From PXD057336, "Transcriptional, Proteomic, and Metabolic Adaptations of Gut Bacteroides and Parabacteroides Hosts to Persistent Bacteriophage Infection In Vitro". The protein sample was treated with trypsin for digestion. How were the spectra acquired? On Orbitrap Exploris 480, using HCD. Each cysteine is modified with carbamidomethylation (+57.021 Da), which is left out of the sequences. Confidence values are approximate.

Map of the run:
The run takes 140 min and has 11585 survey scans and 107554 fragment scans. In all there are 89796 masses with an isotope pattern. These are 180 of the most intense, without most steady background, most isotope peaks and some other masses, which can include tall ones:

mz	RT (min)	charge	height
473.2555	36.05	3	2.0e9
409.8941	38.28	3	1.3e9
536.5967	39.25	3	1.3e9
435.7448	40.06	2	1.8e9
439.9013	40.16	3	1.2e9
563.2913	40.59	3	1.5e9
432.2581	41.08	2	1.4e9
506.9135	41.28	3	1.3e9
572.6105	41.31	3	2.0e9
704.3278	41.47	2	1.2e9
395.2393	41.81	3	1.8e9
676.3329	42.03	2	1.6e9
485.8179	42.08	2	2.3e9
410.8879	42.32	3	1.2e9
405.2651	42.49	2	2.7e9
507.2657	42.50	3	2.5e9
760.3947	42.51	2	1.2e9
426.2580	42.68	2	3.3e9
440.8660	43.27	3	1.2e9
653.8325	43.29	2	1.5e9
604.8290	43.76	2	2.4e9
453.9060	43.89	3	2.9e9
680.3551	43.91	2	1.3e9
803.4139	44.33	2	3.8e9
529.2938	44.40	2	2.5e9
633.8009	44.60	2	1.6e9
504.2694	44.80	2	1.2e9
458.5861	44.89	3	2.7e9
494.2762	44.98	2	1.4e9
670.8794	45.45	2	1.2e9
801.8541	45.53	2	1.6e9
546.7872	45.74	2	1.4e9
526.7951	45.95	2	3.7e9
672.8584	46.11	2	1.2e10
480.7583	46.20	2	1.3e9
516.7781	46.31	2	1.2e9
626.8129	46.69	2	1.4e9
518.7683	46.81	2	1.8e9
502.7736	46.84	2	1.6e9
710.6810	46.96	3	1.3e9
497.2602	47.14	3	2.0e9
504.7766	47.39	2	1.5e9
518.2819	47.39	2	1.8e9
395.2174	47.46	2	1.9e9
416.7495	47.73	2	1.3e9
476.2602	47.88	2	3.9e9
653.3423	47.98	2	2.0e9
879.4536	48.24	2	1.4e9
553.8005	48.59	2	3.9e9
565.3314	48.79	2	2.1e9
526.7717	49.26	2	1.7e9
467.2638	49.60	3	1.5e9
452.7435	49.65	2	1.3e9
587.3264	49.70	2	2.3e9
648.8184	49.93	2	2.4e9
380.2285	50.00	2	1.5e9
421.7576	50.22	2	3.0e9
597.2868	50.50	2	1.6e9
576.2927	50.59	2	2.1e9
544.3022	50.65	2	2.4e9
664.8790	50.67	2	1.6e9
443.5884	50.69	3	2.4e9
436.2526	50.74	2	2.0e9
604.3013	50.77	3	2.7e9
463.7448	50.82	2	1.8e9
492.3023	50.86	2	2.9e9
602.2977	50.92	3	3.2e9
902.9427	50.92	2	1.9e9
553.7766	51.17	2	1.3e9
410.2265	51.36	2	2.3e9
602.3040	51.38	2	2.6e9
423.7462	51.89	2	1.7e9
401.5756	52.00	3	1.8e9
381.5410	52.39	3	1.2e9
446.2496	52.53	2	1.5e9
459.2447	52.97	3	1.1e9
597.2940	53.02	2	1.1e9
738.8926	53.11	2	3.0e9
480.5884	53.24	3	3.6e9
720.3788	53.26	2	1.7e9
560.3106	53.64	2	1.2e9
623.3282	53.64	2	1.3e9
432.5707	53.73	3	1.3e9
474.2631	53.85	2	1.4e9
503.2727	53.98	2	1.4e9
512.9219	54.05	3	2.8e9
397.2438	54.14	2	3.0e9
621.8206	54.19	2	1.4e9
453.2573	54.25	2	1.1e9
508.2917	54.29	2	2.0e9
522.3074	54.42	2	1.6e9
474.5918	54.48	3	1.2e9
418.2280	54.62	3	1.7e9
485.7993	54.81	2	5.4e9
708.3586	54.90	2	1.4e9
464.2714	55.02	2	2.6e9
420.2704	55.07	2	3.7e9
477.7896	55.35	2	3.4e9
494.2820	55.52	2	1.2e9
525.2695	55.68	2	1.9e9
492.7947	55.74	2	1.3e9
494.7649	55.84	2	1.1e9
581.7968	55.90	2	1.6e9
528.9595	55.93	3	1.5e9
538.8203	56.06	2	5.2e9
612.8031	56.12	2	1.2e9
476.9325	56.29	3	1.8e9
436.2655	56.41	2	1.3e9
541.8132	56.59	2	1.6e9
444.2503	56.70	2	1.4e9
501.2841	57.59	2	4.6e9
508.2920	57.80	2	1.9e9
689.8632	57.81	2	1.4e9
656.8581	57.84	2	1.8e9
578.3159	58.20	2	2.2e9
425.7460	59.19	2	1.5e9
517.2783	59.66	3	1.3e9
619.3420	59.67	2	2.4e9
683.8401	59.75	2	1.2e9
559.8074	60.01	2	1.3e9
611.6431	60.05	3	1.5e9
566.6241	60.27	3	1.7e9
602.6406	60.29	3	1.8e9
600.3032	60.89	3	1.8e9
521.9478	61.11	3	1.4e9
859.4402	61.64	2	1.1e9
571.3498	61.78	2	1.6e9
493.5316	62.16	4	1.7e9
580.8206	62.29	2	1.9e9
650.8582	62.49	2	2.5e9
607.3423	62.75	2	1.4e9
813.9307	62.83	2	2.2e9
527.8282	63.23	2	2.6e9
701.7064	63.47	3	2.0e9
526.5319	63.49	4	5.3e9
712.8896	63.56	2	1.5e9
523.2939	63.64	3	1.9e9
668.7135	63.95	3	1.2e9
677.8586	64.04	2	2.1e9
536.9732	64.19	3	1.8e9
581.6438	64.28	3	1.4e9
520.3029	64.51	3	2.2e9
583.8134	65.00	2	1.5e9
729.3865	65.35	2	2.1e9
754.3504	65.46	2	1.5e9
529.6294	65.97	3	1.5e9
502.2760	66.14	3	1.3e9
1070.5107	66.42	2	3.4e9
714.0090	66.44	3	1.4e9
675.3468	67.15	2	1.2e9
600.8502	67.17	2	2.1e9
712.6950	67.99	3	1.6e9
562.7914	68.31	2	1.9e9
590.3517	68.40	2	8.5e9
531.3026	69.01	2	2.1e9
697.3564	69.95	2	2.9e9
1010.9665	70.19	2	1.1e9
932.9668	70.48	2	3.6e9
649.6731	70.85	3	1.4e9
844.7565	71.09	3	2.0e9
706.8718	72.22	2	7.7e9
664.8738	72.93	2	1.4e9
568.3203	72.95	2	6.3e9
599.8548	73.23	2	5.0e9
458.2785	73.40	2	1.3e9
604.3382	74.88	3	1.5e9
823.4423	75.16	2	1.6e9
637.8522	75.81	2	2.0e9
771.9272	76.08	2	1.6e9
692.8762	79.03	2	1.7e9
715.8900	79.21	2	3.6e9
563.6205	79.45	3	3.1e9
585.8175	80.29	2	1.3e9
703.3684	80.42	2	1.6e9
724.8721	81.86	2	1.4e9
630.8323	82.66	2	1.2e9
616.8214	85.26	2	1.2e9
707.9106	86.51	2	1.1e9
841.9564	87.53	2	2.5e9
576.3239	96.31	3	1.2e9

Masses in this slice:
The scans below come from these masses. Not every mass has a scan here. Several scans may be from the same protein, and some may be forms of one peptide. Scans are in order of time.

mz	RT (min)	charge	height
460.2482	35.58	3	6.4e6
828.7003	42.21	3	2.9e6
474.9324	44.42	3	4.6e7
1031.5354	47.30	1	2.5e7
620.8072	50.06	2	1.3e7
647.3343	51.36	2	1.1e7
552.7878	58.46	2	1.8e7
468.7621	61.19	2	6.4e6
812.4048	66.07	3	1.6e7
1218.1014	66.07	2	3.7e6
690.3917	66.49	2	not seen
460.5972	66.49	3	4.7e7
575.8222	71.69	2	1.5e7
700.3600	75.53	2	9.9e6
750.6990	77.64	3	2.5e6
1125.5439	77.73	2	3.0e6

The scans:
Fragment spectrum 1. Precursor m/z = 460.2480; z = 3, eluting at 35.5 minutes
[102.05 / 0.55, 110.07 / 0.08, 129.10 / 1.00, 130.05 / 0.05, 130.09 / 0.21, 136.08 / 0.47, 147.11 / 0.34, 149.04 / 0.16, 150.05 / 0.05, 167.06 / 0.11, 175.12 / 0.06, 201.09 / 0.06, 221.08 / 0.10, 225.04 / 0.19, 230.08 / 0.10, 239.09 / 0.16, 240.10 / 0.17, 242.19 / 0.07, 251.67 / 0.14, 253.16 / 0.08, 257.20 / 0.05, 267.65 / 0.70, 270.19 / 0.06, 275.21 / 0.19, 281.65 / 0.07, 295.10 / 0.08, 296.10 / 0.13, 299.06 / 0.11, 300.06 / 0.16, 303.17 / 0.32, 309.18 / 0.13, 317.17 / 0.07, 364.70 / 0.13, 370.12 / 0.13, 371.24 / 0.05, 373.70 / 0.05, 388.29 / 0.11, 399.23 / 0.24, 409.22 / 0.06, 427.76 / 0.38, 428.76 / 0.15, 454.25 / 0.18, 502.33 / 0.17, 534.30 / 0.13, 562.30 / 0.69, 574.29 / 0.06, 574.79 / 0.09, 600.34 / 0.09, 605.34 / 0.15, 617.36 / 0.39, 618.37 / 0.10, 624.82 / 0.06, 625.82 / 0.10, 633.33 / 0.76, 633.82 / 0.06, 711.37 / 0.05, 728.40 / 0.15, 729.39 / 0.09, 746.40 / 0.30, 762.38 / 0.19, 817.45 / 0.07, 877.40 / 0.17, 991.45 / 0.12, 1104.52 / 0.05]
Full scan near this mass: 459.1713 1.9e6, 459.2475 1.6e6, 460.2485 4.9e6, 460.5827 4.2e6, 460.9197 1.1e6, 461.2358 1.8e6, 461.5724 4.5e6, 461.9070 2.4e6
Candidate peptides:
1) LFEGFAPDLELK: toss-up, 60%
2) IREFGEAVDSKK: long shot, 5%
3) something unlisted: long shot, 35%
Different peptides fit this precursor.
Peak annotations (top candidate):
mz,ion
130.09,y1-17
147.11,y1
251.67,y4(2+)
309.18,y5(2+)
371.24,y3-18
454.25,prec-18(3+)
502.33,y4
600.34,y5-17
617.36,y5
624.82,y11-17(2+)
633.33,y11(2+)

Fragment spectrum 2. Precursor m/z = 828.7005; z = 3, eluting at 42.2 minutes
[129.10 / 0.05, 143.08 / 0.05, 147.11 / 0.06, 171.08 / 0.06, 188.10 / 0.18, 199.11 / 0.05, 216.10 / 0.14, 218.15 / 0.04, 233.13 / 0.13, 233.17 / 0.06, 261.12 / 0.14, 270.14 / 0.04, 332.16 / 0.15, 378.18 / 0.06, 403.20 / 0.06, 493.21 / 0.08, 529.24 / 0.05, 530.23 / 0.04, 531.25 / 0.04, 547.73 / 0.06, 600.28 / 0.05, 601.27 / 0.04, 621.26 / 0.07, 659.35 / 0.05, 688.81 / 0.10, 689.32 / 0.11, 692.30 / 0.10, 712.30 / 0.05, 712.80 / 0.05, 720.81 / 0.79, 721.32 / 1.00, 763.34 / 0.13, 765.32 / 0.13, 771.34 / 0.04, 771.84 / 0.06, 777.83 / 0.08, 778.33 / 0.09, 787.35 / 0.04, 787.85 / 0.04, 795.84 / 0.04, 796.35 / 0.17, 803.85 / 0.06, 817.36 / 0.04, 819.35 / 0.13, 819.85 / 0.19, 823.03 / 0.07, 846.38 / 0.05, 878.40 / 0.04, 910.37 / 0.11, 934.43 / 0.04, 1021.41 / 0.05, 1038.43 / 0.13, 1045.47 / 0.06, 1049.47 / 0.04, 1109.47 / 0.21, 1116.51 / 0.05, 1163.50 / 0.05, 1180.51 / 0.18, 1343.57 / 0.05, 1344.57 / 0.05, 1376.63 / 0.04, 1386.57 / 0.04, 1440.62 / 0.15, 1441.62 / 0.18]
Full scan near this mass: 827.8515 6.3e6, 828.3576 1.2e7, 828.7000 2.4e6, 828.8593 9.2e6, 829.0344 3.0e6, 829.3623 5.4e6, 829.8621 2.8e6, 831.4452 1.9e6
Candidate peptides:
1) LFGNNHNHCINNGNITENGCGK: very likely, 90%
Peak annotations:
mz,ion
129.10,y1-18
147.11,y1
233.17,a2
529.24,b5-17
547.73,b9(2+)
765.32,y7
803.85,b14(2+)
823.03,prec-17(3+)
878.40,y8
934.43,b8
1049.47,y10
1163.50,y11
Probable co-eluting peptide: NTPYAAQM[Oxidation]AAQDCAK, charge 2, m/z 828.36; its peaks: b2 216.10, y2 218.15, y3 378.18, y4 493.21, y5 621.26, y6 692.30, y7 763.34, y8 910.37, y9 1038.43, y10 1109.47, y11 1180.51, y12 1343.57, y13 1440.62

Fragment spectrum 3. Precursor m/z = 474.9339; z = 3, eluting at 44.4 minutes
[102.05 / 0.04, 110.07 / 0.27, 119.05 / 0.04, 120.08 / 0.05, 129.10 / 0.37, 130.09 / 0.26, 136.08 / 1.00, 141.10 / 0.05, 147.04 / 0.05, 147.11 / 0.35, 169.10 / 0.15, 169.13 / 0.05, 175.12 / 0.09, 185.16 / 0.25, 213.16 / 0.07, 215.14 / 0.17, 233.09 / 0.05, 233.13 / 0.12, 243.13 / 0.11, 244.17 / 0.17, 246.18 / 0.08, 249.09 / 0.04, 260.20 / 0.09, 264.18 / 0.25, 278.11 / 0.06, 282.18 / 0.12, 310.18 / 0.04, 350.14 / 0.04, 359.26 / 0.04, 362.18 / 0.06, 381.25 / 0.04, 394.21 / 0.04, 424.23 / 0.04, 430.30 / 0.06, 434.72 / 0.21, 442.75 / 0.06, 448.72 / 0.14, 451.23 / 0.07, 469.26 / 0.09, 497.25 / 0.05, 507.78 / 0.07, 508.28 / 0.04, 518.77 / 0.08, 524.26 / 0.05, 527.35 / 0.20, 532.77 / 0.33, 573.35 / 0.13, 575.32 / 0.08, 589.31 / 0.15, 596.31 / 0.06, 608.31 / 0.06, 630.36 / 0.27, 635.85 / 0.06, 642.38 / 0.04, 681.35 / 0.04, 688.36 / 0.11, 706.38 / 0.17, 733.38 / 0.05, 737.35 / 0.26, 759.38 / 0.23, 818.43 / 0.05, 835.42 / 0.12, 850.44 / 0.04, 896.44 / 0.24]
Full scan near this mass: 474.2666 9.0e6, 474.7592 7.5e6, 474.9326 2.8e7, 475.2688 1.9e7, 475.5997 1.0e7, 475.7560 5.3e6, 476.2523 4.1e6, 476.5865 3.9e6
Candidate peptides:
1) YNIRPDHPAIVK: near certain, 99%
Peak annotations:
mz,ion
110.07,imm(H)
129.10,y1-18
130.09,y1-17
136.08,imm(Y)
141.10,int(PA-28)
147.11,y1
169.10,int(PA)
185.16,int(IV-28)
213.16,int(IV)
246.18,y2
264.18,y5(2+)
278.11,b2
282.18,int(PAI)
359.26,y3
381.25,int(PAIV)
430.30,y4
448.72,b7(2+)
469.26,prec-17(3+)
497.25,b8(2+)
508.28,y9-17(2+)
527.35,y5
532.77,b9(2+)
573.35,y10(2+)
589.31,b10(2+)
630.36,y11(2+)
759.38,b6
896.44,b7

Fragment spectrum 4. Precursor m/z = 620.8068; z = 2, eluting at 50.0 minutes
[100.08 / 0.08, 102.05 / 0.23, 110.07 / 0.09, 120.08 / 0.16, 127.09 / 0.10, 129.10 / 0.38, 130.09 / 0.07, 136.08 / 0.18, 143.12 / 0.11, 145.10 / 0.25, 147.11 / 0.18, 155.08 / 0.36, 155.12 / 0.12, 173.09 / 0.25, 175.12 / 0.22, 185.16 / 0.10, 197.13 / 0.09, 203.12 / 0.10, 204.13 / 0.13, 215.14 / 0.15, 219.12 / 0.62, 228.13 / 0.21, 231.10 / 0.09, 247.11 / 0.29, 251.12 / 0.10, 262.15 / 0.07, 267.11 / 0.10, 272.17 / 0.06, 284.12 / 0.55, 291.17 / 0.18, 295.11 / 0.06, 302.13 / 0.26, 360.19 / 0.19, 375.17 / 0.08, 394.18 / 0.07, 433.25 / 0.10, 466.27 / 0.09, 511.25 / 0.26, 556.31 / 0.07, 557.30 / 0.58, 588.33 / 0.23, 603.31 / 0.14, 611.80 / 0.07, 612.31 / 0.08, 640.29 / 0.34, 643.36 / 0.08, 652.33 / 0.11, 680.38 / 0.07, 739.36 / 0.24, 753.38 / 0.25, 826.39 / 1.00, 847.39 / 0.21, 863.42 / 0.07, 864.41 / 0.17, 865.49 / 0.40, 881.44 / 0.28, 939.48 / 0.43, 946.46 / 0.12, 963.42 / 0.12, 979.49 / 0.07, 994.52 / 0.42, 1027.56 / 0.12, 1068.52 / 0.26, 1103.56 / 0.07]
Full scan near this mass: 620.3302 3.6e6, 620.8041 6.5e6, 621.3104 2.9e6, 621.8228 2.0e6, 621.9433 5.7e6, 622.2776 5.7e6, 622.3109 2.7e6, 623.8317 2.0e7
Candidate peptides:
1) ATEISVEGYSGK: near certain, 99%
Peak annotations:
mz,ion
102.05,imm(E)
129.10,y1-18
130.09,y1-17
136.08,imm(Y)
145.10,a2
147.11,y1
155.08,b2-18
173.09,b2
204.13,y2
284.12,b3-18
291.17,y3
302.13,b3
511.25,y5
611.80,prec-18(2+)
640.29,y6
739.36,y7
826.39,y8
939.48,y9
1068.52,y10

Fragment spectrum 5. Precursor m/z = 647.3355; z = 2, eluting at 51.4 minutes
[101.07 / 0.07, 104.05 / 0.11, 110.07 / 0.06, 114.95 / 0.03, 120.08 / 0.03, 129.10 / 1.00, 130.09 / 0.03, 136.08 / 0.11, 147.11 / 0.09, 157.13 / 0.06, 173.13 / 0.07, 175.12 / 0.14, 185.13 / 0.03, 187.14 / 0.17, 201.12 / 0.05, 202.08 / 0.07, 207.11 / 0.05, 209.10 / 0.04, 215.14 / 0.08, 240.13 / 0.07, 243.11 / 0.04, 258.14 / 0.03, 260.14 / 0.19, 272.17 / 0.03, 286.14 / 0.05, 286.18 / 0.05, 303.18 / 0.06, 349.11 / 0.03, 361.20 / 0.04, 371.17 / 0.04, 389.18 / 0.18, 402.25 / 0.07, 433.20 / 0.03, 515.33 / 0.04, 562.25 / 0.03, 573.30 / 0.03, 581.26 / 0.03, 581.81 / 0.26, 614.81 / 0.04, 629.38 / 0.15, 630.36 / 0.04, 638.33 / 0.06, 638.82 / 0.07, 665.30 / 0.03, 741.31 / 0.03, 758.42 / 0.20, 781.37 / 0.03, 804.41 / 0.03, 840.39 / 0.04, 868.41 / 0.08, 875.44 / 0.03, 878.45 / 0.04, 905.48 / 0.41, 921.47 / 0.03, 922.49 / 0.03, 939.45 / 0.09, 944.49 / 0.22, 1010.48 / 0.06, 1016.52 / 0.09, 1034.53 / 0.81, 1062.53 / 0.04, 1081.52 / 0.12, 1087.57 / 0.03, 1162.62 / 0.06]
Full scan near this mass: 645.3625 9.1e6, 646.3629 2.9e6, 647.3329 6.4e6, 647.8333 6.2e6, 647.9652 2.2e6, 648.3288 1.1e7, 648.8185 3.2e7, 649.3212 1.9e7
Candidate peptides:
1) MKEFENLVQR: near certain, 99%
Peak annotations:
mz,ion
101.07,imm(Q)
104.05,imm(M)
120.08,imm(F)
175.12,y1
240.13,int(KE-18)
243.11,b2-17
258.14,int(KE)
260.14,b2
303.18,y2
371.17,b3-18
389.18,b3
402.25,y3
515.33,y4
573.30,y9-17(2+)
581.81,y9(2+)
629.38,y5
638.33,prec-18(2+)
638.82,prec-17(2+)
758.42,y6
905.48,y7
1016.52,y8-18
1034.53,y8
1162.62,y9

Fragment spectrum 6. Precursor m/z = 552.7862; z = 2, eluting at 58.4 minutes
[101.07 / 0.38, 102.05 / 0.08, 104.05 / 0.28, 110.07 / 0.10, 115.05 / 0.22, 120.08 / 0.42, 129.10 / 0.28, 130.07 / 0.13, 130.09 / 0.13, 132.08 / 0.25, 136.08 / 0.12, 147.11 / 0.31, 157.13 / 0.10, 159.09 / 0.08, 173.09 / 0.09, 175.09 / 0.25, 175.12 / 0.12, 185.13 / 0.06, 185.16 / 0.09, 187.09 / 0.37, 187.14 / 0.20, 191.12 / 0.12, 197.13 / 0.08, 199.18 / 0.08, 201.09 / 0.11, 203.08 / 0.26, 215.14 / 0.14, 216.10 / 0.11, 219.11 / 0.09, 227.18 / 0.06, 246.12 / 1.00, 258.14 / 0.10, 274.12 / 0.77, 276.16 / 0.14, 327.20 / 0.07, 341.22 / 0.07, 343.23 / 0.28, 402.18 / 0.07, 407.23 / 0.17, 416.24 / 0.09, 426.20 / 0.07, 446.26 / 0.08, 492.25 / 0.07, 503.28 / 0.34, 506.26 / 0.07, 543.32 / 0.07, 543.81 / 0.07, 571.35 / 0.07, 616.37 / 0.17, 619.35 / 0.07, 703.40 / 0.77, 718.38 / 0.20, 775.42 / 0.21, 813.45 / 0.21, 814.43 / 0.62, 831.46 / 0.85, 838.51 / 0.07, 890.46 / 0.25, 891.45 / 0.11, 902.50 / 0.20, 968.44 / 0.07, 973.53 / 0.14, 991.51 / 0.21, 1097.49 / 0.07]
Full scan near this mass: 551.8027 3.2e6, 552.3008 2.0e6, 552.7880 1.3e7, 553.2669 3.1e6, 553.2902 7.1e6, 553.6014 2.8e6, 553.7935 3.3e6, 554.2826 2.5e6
Candidate peptides:
1) SWQSLGGIEK: near certain, 99%
Peak annotations:
mz,ion
101.07,imm(Q)
102.05,imm(E)
115.05,int(GG)
129.10,y1-18
130.09,y1-17
147.11,y1
159.09,imm(W)
216.10,int(QS)
246.12,a2
258.14,y2-18
274.12,b2
276.16,y2
341.22,int(LGGI)
402.18,b3
407.23,y8-18(2+)
416.24,y8(2+)
446.26,y4
503.28,y5
616.37,y6
703.40,y7
813.45,y8-18
814.43,y8-17
831.46,y8

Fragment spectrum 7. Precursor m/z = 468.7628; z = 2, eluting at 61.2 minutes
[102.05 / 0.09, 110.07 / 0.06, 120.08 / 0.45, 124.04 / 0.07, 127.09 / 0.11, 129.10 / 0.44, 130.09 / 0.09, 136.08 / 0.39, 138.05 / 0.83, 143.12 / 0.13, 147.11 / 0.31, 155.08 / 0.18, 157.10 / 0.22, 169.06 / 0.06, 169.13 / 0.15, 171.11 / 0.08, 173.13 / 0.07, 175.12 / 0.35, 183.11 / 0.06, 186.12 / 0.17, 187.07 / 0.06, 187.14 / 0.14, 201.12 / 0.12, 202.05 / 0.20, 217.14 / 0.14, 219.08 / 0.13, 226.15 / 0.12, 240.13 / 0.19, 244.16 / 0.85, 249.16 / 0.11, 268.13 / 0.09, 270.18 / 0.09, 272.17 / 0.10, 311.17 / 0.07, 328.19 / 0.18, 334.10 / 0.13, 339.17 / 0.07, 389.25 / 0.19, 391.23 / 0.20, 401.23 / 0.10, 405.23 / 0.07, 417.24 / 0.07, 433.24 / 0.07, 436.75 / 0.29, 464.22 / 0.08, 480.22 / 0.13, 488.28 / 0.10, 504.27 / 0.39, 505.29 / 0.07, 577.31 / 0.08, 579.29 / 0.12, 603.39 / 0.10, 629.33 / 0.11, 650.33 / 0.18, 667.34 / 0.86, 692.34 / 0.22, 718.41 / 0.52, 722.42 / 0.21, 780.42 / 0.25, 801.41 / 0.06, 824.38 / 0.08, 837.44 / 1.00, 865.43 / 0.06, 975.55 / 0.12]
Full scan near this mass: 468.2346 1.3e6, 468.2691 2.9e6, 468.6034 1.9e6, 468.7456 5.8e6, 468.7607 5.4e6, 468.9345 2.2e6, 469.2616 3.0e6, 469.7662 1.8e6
Candidate peptides:
1) VGLYDTLR: near certain, 99%
Peak annotations:
mz,ion
129.10,a2
136.08,imm(Y)
157.10,b2
175.12,y1
270.18,b3
389.25,y3
433.24,b4
504.27,y4
667.34,y5
780.42,y6
837.44,y7
Probable co-eluting peptide: AM[Oxidation]DVLFPK, charge 2, m/z 468.75; its peaks: y1 147.11, b2 219.08, y2 244.16, b3 334.10, y3 391.23, y5 603.39, y6 718.41

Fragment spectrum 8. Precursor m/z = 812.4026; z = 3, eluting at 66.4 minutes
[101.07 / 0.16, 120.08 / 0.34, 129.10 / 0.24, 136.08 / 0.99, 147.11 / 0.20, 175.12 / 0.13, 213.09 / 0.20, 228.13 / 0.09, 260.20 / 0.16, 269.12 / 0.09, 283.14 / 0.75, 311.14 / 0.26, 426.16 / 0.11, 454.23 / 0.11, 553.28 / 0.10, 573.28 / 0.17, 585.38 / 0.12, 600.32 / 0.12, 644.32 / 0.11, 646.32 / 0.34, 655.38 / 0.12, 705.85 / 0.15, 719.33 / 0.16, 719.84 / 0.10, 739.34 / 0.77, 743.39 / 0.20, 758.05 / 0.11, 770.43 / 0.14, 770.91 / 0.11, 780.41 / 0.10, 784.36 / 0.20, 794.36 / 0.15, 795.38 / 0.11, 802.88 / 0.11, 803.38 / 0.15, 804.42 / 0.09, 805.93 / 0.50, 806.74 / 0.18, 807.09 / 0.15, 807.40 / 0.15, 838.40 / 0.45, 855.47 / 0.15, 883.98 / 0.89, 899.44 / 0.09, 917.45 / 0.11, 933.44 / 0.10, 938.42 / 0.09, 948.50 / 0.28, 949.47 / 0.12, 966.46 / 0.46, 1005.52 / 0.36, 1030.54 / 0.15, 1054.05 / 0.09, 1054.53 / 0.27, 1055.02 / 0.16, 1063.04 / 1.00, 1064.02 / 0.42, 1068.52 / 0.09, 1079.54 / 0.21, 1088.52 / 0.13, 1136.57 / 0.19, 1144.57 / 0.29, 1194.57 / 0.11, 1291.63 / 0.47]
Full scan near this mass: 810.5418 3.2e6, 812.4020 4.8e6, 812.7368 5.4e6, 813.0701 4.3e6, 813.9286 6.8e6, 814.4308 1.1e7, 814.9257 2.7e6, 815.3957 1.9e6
Candidate peptides:
1) GKGCAVAVSSLNPDIQVGENYTR: near certain, 99%
Peak annotations:
mz,ion
101.07,imm(Q)
136.08,imm(Y)
175.12,y1
454.23,int(PDIQ)
573.28,b6
644.32,b7
646.32,y11(2+)
739.34,y6
743.39,b8
838.40,y7
899.44,b10-18
917.45,b10
933.44,b19-17(2+)
966.46,y8
1030.54,b11
1079.54,y9
1088.52,y20-17(2+)
1144.57,b12
1194.57,y10
1291.63,y11

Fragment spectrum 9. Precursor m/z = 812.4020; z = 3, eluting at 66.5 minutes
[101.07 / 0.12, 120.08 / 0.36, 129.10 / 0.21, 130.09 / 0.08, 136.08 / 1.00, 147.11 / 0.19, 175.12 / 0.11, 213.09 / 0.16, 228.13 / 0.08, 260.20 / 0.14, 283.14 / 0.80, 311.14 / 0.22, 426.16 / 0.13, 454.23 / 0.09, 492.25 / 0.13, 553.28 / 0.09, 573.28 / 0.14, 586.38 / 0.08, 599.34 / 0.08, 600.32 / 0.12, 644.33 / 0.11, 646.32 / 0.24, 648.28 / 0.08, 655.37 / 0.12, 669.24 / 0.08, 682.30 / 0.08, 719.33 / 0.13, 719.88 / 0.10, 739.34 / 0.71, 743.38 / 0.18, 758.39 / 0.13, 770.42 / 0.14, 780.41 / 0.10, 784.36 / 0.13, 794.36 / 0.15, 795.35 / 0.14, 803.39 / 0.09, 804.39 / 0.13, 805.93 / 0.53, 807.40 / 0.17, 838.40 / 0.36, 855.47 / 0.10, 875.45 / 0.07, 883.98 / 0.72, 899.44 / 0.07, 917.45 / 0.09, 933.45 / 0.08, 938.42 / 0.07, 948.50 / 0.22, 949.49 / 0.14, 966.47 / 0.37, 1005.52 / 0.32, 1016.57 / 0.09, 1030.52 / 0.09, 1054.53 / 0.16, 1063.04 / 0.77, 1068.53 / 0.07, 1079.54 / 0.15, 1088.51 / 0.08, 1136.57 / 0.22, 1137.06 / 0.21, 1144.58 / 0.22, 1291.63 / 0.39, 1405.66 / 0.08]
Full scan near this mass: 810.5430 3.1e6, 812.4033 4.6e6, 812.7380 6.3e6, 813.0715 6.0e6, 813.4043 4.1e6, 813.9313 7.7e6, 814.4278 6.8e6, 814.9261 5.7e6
Same precursor as scan 8 and at about the same time. Recurring here: scan 8's b12, y1, y6, y7, y8, y9, y11 and y11(2+).
Candidate peptides:
1) GKGCAVAVSSLNPDIQVGENYTR: near certain, 99%
Peak annotations:
mz,ion
101.07,imm(Q)
136.08,imm(Y)
175.12,y1
454.23,int(PDIQ)
553.28,y4
573.28,b6
644.33,b7
646.32,y11(2+)
739.34,y6
743.38,b8
803.39,y14(2+)
838.40,y7
899.44,b10-18
917.45,b10
933.45,b19-17(2+)
966.47,y8
1030.52,b11
1079.54,y9
1088.51,y20-17(2+)
1144.58,b12
1291.63,y11
1405.66,y12

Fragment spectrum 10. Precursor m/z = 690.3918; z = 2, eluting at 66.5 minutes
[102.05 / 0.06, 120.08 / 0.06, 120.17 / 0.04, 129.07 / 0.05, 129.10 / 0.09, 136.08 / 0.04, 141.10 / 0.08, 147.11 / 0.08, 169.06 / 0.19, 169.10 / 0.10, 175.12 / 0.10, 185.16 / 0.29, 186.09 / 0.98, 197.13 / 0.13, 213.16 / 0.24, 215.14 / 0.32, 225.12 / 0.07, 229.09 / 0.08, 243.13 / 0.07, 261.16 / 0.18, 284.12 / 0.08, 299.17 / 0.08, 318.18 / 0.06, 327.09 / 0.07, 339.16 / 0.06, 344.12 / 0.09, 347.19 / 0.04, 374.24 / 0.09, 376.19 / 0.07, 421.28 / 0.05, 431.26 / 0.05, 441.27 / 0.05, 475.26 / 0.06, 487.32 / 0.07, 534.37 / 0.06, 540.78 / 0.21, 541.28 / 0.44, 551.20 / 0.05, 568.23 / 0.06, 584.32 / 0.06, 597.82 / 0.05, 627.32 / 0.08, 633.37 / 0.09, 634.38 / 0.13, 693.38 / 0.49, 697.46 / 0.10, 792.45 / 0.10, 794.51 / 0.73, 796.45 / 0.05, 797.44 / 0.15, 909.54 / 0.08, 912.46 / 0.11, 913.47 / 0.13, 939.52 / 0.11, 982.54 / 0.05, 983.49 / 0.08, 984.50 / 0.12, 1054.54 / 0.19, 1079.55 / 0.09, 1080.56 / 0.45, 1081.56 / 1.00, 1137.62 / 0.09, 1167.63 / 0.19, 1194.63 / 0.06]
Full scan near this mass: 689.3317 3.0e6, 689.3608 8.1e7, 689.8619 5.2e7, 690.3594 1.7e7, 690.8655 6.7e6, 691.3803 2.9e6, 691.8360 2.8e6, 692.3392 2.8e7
Candidate peptides:
1) VIIDFVPNHVAR: near certain, 99%
Peak annotations:
mz,ion
120.08,imm(F)
175.12,y1
185.16,a2
213.16,b2
347.19,y6(2+)
441.27,b4
584.32,y10(2+)
693.38,y6
792.45,y7
939.52,y8
1054.54,y9
1167.63,y10

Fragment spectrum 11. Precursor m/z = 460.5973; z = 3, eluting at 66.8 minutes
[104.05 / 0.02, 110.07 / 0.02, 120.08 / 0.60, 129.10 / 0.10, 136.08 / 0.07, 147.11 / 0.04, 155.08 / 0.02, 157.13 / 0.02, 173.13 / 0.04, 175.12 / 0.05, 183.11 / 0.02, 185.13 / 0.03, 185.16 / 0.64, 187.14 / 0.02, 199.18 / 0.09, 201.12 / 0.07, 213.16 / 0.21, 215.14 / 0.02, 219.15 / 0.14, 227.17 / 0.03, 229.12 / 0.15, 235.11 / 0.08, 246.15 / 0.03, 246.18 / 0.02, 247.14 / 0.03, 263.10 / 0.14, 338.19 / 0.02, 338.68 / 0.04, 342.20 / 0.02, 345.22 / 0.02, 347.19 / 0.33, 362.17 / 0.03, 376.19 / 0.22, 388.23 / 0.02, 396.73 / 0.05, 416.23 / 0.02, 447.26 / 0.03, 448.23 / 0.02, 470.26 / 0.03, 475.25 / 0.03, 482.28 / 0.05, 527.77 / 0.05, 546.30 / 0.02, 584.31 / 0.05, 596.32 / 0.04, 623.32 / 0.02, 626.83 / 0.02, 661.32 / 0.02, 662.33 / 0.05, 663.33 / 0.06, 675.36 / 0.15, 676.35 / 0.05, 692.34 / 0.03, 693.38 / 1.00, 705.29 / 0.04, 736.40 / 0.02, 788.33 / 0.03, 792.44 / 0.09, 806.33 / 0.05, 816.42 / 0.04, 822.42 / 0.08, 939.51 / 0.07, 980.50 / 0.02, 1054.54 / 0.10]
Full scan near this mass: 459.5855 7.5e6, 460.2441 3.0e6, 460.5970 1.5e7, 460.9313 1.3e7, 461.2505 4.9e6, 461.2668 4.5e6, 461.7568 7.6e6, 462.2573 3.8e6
Same neutral mass as scan 10, in a different charge state and at about the same time. The peaks in common include that scan's b2, y1, y6, y6(2+), y7, y8, y9 and y10(2+).
Candidate peptides:
1) VIIDFVPNHVAR: near certain, 99%
Peak annotations:
mz,ion
110.07,imm(H)
120.08,imm(F)
175.12,y1
185.16,a2
199.18,int(II-28)
201.12,int(ID-28)
213.16,b2
219.15,int(FV-28)
227.17,int(II)
229.12,int(ID)
235.11,int(DF-28)
246.15,y2
247.14,int(FV)
263.10,int(DF)
338.68,y6-17(2+)
342.20,int(IID)
345.22,y3
347.19,y6(2+)
362.17,int(DFV)
376.19,int(IDF)
396.73,y7(2+)
448.23,int(VPNH)
470.26,y8(2+)
475.25,int(IDFV)
482.28,y4
527.77,y9(2+)
584.31,y10(2+)
596.32,y5
676.35,y6-17
693.38,y6
792.44,y7
939.51,y8
1054.54,y9

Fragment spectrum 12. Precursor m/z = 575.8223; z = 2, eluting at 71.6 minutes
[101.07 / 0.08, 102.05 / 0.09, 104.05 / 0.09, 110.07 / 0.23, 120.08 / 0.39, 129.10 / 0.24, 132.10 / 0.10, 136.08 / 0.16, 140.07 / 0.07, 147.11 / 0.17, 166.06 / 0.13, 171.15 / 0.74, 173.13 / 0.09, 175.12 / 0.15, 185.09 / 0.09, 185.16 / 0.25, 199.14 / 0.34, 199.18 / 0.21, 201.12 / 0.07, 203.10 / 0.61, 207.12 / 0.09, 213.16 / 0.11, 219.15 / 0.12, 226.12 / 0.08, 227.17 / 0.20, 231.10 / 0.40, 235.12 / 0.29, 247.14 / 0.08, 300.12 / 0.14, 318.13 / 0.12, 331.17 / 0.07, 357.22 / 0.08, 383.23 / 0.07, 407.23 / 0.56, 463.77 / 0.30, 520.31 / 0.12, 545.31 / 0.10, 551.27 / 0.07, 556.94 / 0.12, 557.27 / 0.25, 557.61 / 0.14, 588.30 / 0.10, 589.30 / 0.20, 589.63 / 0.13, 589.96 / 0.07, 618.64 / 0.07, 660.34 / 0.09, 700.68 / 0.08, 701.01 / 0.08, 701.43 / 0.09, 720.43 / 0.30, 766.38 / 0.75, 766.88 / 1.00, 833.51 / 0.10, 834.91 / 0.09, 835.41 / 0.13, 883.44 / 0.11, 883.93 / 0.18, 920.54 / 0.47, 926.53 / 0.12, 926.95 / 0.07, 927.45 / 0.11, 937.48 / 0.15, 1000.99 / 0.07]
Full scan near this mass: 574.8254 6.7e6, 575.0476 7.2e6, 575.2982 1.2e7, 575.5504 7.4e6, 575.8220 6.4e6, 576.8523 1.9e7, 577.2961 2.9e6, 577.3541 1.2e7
Candidate peptides:
1) TESISLLPYK: near certain, 99%
Peak annotations:
mz,ion
102.05,imm(E)
129.10,y1-18
136.08,imm(Y)
147.11,y1
203.10,a2
231.10,b2
300.12,b3-18
318.13,b3
407.23,y3
520.31,y4
720.43,y6
833.51,y7
920.54,y8

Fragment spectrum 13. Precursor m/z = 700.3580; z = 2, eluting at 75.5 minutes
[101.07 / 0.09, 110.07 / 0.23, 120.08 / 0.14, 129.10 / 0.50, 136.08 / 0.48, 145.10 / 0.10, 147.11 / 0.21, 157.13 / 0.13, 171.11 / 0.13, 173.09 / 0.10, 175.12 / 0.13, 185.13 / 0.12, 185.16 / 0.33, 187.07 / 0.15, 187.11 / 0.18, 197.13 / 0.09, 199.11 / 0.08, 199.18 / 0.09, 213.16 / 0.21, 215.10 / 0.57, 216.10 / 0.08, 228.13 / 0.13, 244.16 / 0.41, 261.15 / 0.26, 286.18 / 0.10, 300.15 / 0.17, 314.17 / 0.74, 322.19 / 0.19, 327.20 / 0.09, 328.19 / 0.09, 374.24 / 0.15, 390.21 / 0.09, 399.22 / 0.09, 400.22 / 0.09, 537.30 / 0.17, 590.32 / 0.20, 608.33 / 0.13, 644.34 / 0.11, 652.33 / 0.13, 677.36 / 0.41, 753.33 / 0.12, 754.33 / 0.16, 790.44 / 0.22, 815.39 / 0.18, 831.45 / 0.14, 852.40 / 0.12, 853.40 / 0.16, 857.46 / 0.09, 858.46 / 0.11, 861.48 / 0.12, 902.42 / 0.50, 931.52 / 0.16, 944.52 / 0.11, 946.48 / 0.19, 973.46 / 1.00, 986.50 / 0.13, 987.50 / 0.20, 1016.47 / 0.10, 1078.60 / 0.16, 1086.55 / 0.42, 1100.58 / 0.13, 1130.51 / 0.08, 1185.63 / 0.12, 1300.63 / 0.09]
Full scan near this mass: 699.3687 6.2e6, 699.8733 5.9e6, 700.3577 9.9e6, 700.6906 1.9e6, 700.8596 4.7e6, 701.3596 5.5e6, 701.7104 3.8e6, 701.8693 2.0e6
Candidate peptides:
1) VDVIASYDYLNK: near certain, 99%
Peak annotations:
mz,ion
129.10,y1-18
136.08,imm(Y)
147.11,y1
157.13,int(IA-28)
185.13,int(IA)
185.16,int(VI-28)
187.11,a2
213.16,int(VI)
215.10,b2
228.13,int(LN)
261.15,y2
286.18,a3
314.17,b3
328.19,int(DVI)
374.24,y3
399.22,int(DVIA)
537.30,y4
652.33,y5
815.39,y6
902.42,y7
973.46,y8
1086.55,y9
1300.63,y11

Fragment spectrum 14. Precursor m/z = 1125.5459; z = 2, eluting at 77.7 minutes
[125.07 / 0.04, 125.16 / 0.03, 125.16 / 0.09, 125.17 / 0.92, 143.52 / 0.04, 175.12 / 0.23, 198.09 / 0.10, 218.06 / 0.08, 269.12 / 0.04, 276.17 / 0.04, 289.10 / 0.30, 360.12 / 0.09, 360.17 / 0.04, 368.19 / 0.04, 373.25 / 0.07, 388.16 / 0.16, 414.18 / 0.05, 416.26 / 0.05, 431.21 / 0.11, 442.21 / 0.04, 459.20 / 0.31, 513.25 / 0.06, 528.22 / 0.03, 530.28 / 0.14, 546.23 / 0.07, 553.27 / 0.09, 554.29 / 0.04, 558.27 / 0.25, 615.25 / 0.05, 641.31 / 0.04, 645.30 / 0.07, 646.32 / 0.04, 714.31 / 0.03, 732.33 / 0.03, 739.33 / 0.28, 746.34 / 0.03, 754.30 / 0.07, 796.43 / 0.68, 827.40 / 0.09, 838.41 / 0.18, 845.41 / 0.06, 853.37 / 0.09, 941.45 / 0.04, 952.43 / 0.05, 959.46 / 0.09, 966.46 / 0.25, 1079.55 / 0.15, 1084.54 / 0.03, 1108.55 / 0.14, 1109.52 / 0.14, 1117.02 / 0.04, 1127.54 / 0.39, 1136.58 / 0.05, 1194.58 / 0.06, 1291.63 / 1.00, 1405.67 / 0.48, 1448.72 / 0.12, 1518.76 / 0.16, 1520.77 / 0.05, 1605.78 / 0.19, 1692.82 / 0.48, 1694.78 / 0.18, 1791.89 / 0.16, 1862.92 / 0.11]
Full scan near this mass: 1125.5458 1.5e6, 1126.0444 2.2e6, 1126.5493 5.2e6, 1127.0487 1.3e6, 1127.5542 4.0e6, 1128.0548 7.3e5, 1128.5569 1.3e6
Relative to scan 9, the neutral mass is about 185.11 Da lighter. The peaks in common include that scan's y4, y6, y7, y8, y9, y11, y11(2+) and y12. Moved by the same mass: that scan's b8 to 558.27 (b6 here), b10 to 732.33 (b8 here), b11 to 845.41 (b9 here), b12 to 959.46 (b10 here).
Candidate peptides:
1) GCAVAVSSLNPDIQVGENYTR: near certain, 99%
Peak annotations:
mz,ion
175.12,y1
218.06,b2
276.17,y2
289.10,b3
388.16,b4
431.21,a5
459.20,b5
530.28,a6
553.27,y4
558.27,b6
645.30,b7
646.32,y11(2+)
732.33,b8
739.33,y6
827.40,b9-18
838.41,y7
845.41,b9
941.45,b10-18
959.46,b10
966.46,y8
1079.55,y9
1117.02,prec-17(2+)
1194.58,y10
1291.63,y11
1405.67,y12
1518.76,y13
1605.78,y14
1692.82,y15
1791.89,y16
1862.92,y17

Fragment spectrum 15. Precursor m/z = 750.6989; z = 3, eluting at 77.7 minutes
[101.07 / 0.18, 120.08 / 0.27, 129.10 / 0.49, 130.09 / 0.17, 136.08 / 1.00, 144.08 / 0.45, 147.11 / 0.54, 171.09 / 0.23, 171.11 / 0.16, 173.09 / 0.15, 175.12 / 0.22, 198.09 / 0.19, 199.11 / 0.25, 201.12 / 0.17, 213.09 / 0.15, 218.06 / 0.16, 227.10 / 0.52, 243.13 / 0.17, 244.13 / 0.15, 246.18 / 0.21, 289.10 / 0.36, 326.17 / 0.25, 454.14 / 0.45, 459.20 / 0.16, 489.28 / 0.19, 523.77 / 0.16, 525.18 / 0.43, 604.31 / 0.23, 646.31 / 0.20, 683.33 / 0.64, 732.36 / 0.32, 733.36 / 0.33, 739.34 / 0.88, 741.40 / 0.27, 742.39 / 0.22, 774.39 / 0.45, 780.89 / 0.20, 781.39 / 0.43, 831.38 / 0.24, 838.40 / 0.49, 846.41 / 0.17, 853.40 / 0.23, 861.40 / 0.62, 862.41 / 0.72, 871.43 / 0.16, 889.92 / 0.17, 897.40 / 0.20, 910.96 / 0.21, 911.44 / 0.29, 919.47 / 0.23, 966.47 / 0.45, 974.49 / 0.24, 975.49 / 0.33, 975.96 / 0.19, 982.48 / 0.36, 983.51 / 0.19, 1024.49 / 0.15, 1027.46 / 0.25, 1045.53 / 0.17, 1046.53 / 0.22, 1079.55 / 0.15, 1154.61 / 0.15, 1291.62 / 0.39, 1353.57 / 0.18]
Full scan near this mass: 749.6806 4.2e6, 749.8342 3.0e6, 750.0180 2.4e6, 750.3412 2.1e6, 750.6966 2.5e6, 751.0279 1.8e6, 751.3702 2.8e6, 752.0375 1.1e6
Same neutral mass as scan 14, in a different charge state and at about the same time. The peaks in common include that scan's b5, y1, y6, y7, y8, y9, y11 and y11(2+).
Candidate peptides:
1) GCAVAVSSLNPDIQVGENYTR: very likely, 90%
Peak annotations:
mz,ion
101.07,imm(Q)
136.08,imm(Y)
175.12,y1
218.06,b2
289.10,b3
326.17,int(PDI)
459.20,b5
646.31,y11(2+)
739.34,y6
838.40,y7
966.47,y8
1079.55,y9
1291.62,y11

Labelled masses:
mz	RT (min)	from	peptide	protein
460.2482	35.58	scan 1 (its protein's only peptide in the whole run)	LFEGFAPDLELK (uncertain)	PKD-like family protein (A0A1H4AJC6), if the peptide is right (rests on one peptide)
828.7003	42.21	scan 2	LFGNNHNHCINNGNITENGCGK	tvaII
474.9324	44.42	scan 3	YNIRPDHPAIVK	tvaII
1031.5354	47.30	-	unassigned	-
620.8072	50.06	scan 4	ATEISVEGYSGK	tvaII
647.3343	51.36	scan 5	MKEFENLVQR	tvaII
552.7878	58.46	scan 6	SWQSLGGIEK	tvaII
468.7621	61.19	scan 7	VGLYDTLR	tvaII
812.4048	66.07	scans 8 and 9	GKGCAVAVSSLNPDIQVGENYTR	Phosphate-selective porin O and P (A0A6N2THZ3)
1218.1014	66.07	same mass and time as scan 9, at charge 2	GKGCAVAVSSLNPDIQVGENYTR	Phosphate-selective porin O and P (A0A6N2THZ3)
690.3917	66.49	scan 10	VIIDFVPNHVAR	tvaII
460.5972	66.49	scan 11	VIIDFVPNHVAR	tvaII
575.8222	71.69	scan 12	TESISLLPYK	tvaII
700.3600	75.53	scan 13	VDVIASYDYLNK	Phosphate-selective porin O and P (A0A6N2THZ3)
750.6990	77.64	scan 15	GCAVAVSSLNPDIQVGENYTR	Phosphate-selective porin O and P (A0A6N2THZ3)
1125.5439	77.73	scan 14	GCAVAVSSLNPDIQVGENYTR	Phosphate-selective porin O and P (A0A6N2THZ3)

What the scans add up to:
- Scans 2, 3, 4, 5, 6, 7, 10, 11 and 12: 8 peptides of Neopullulanase 2 (tvaII, A0A6N2TWD4, Bacteroides intestinalis). These scans cover residues 16-37, 74-85, 112-121, 129-140, 314-321, 336-345 and 538-559 of its 565 residues.
- Scans 8, 9, 13, 14 and 15: 3 peptides of Phosphate-selective porin O and P (BILFYP9_01516, A0A6N2THZ3, Bacteroides intestinalis). These scans cover residues 211-233 and 278-289 of its 340 residues.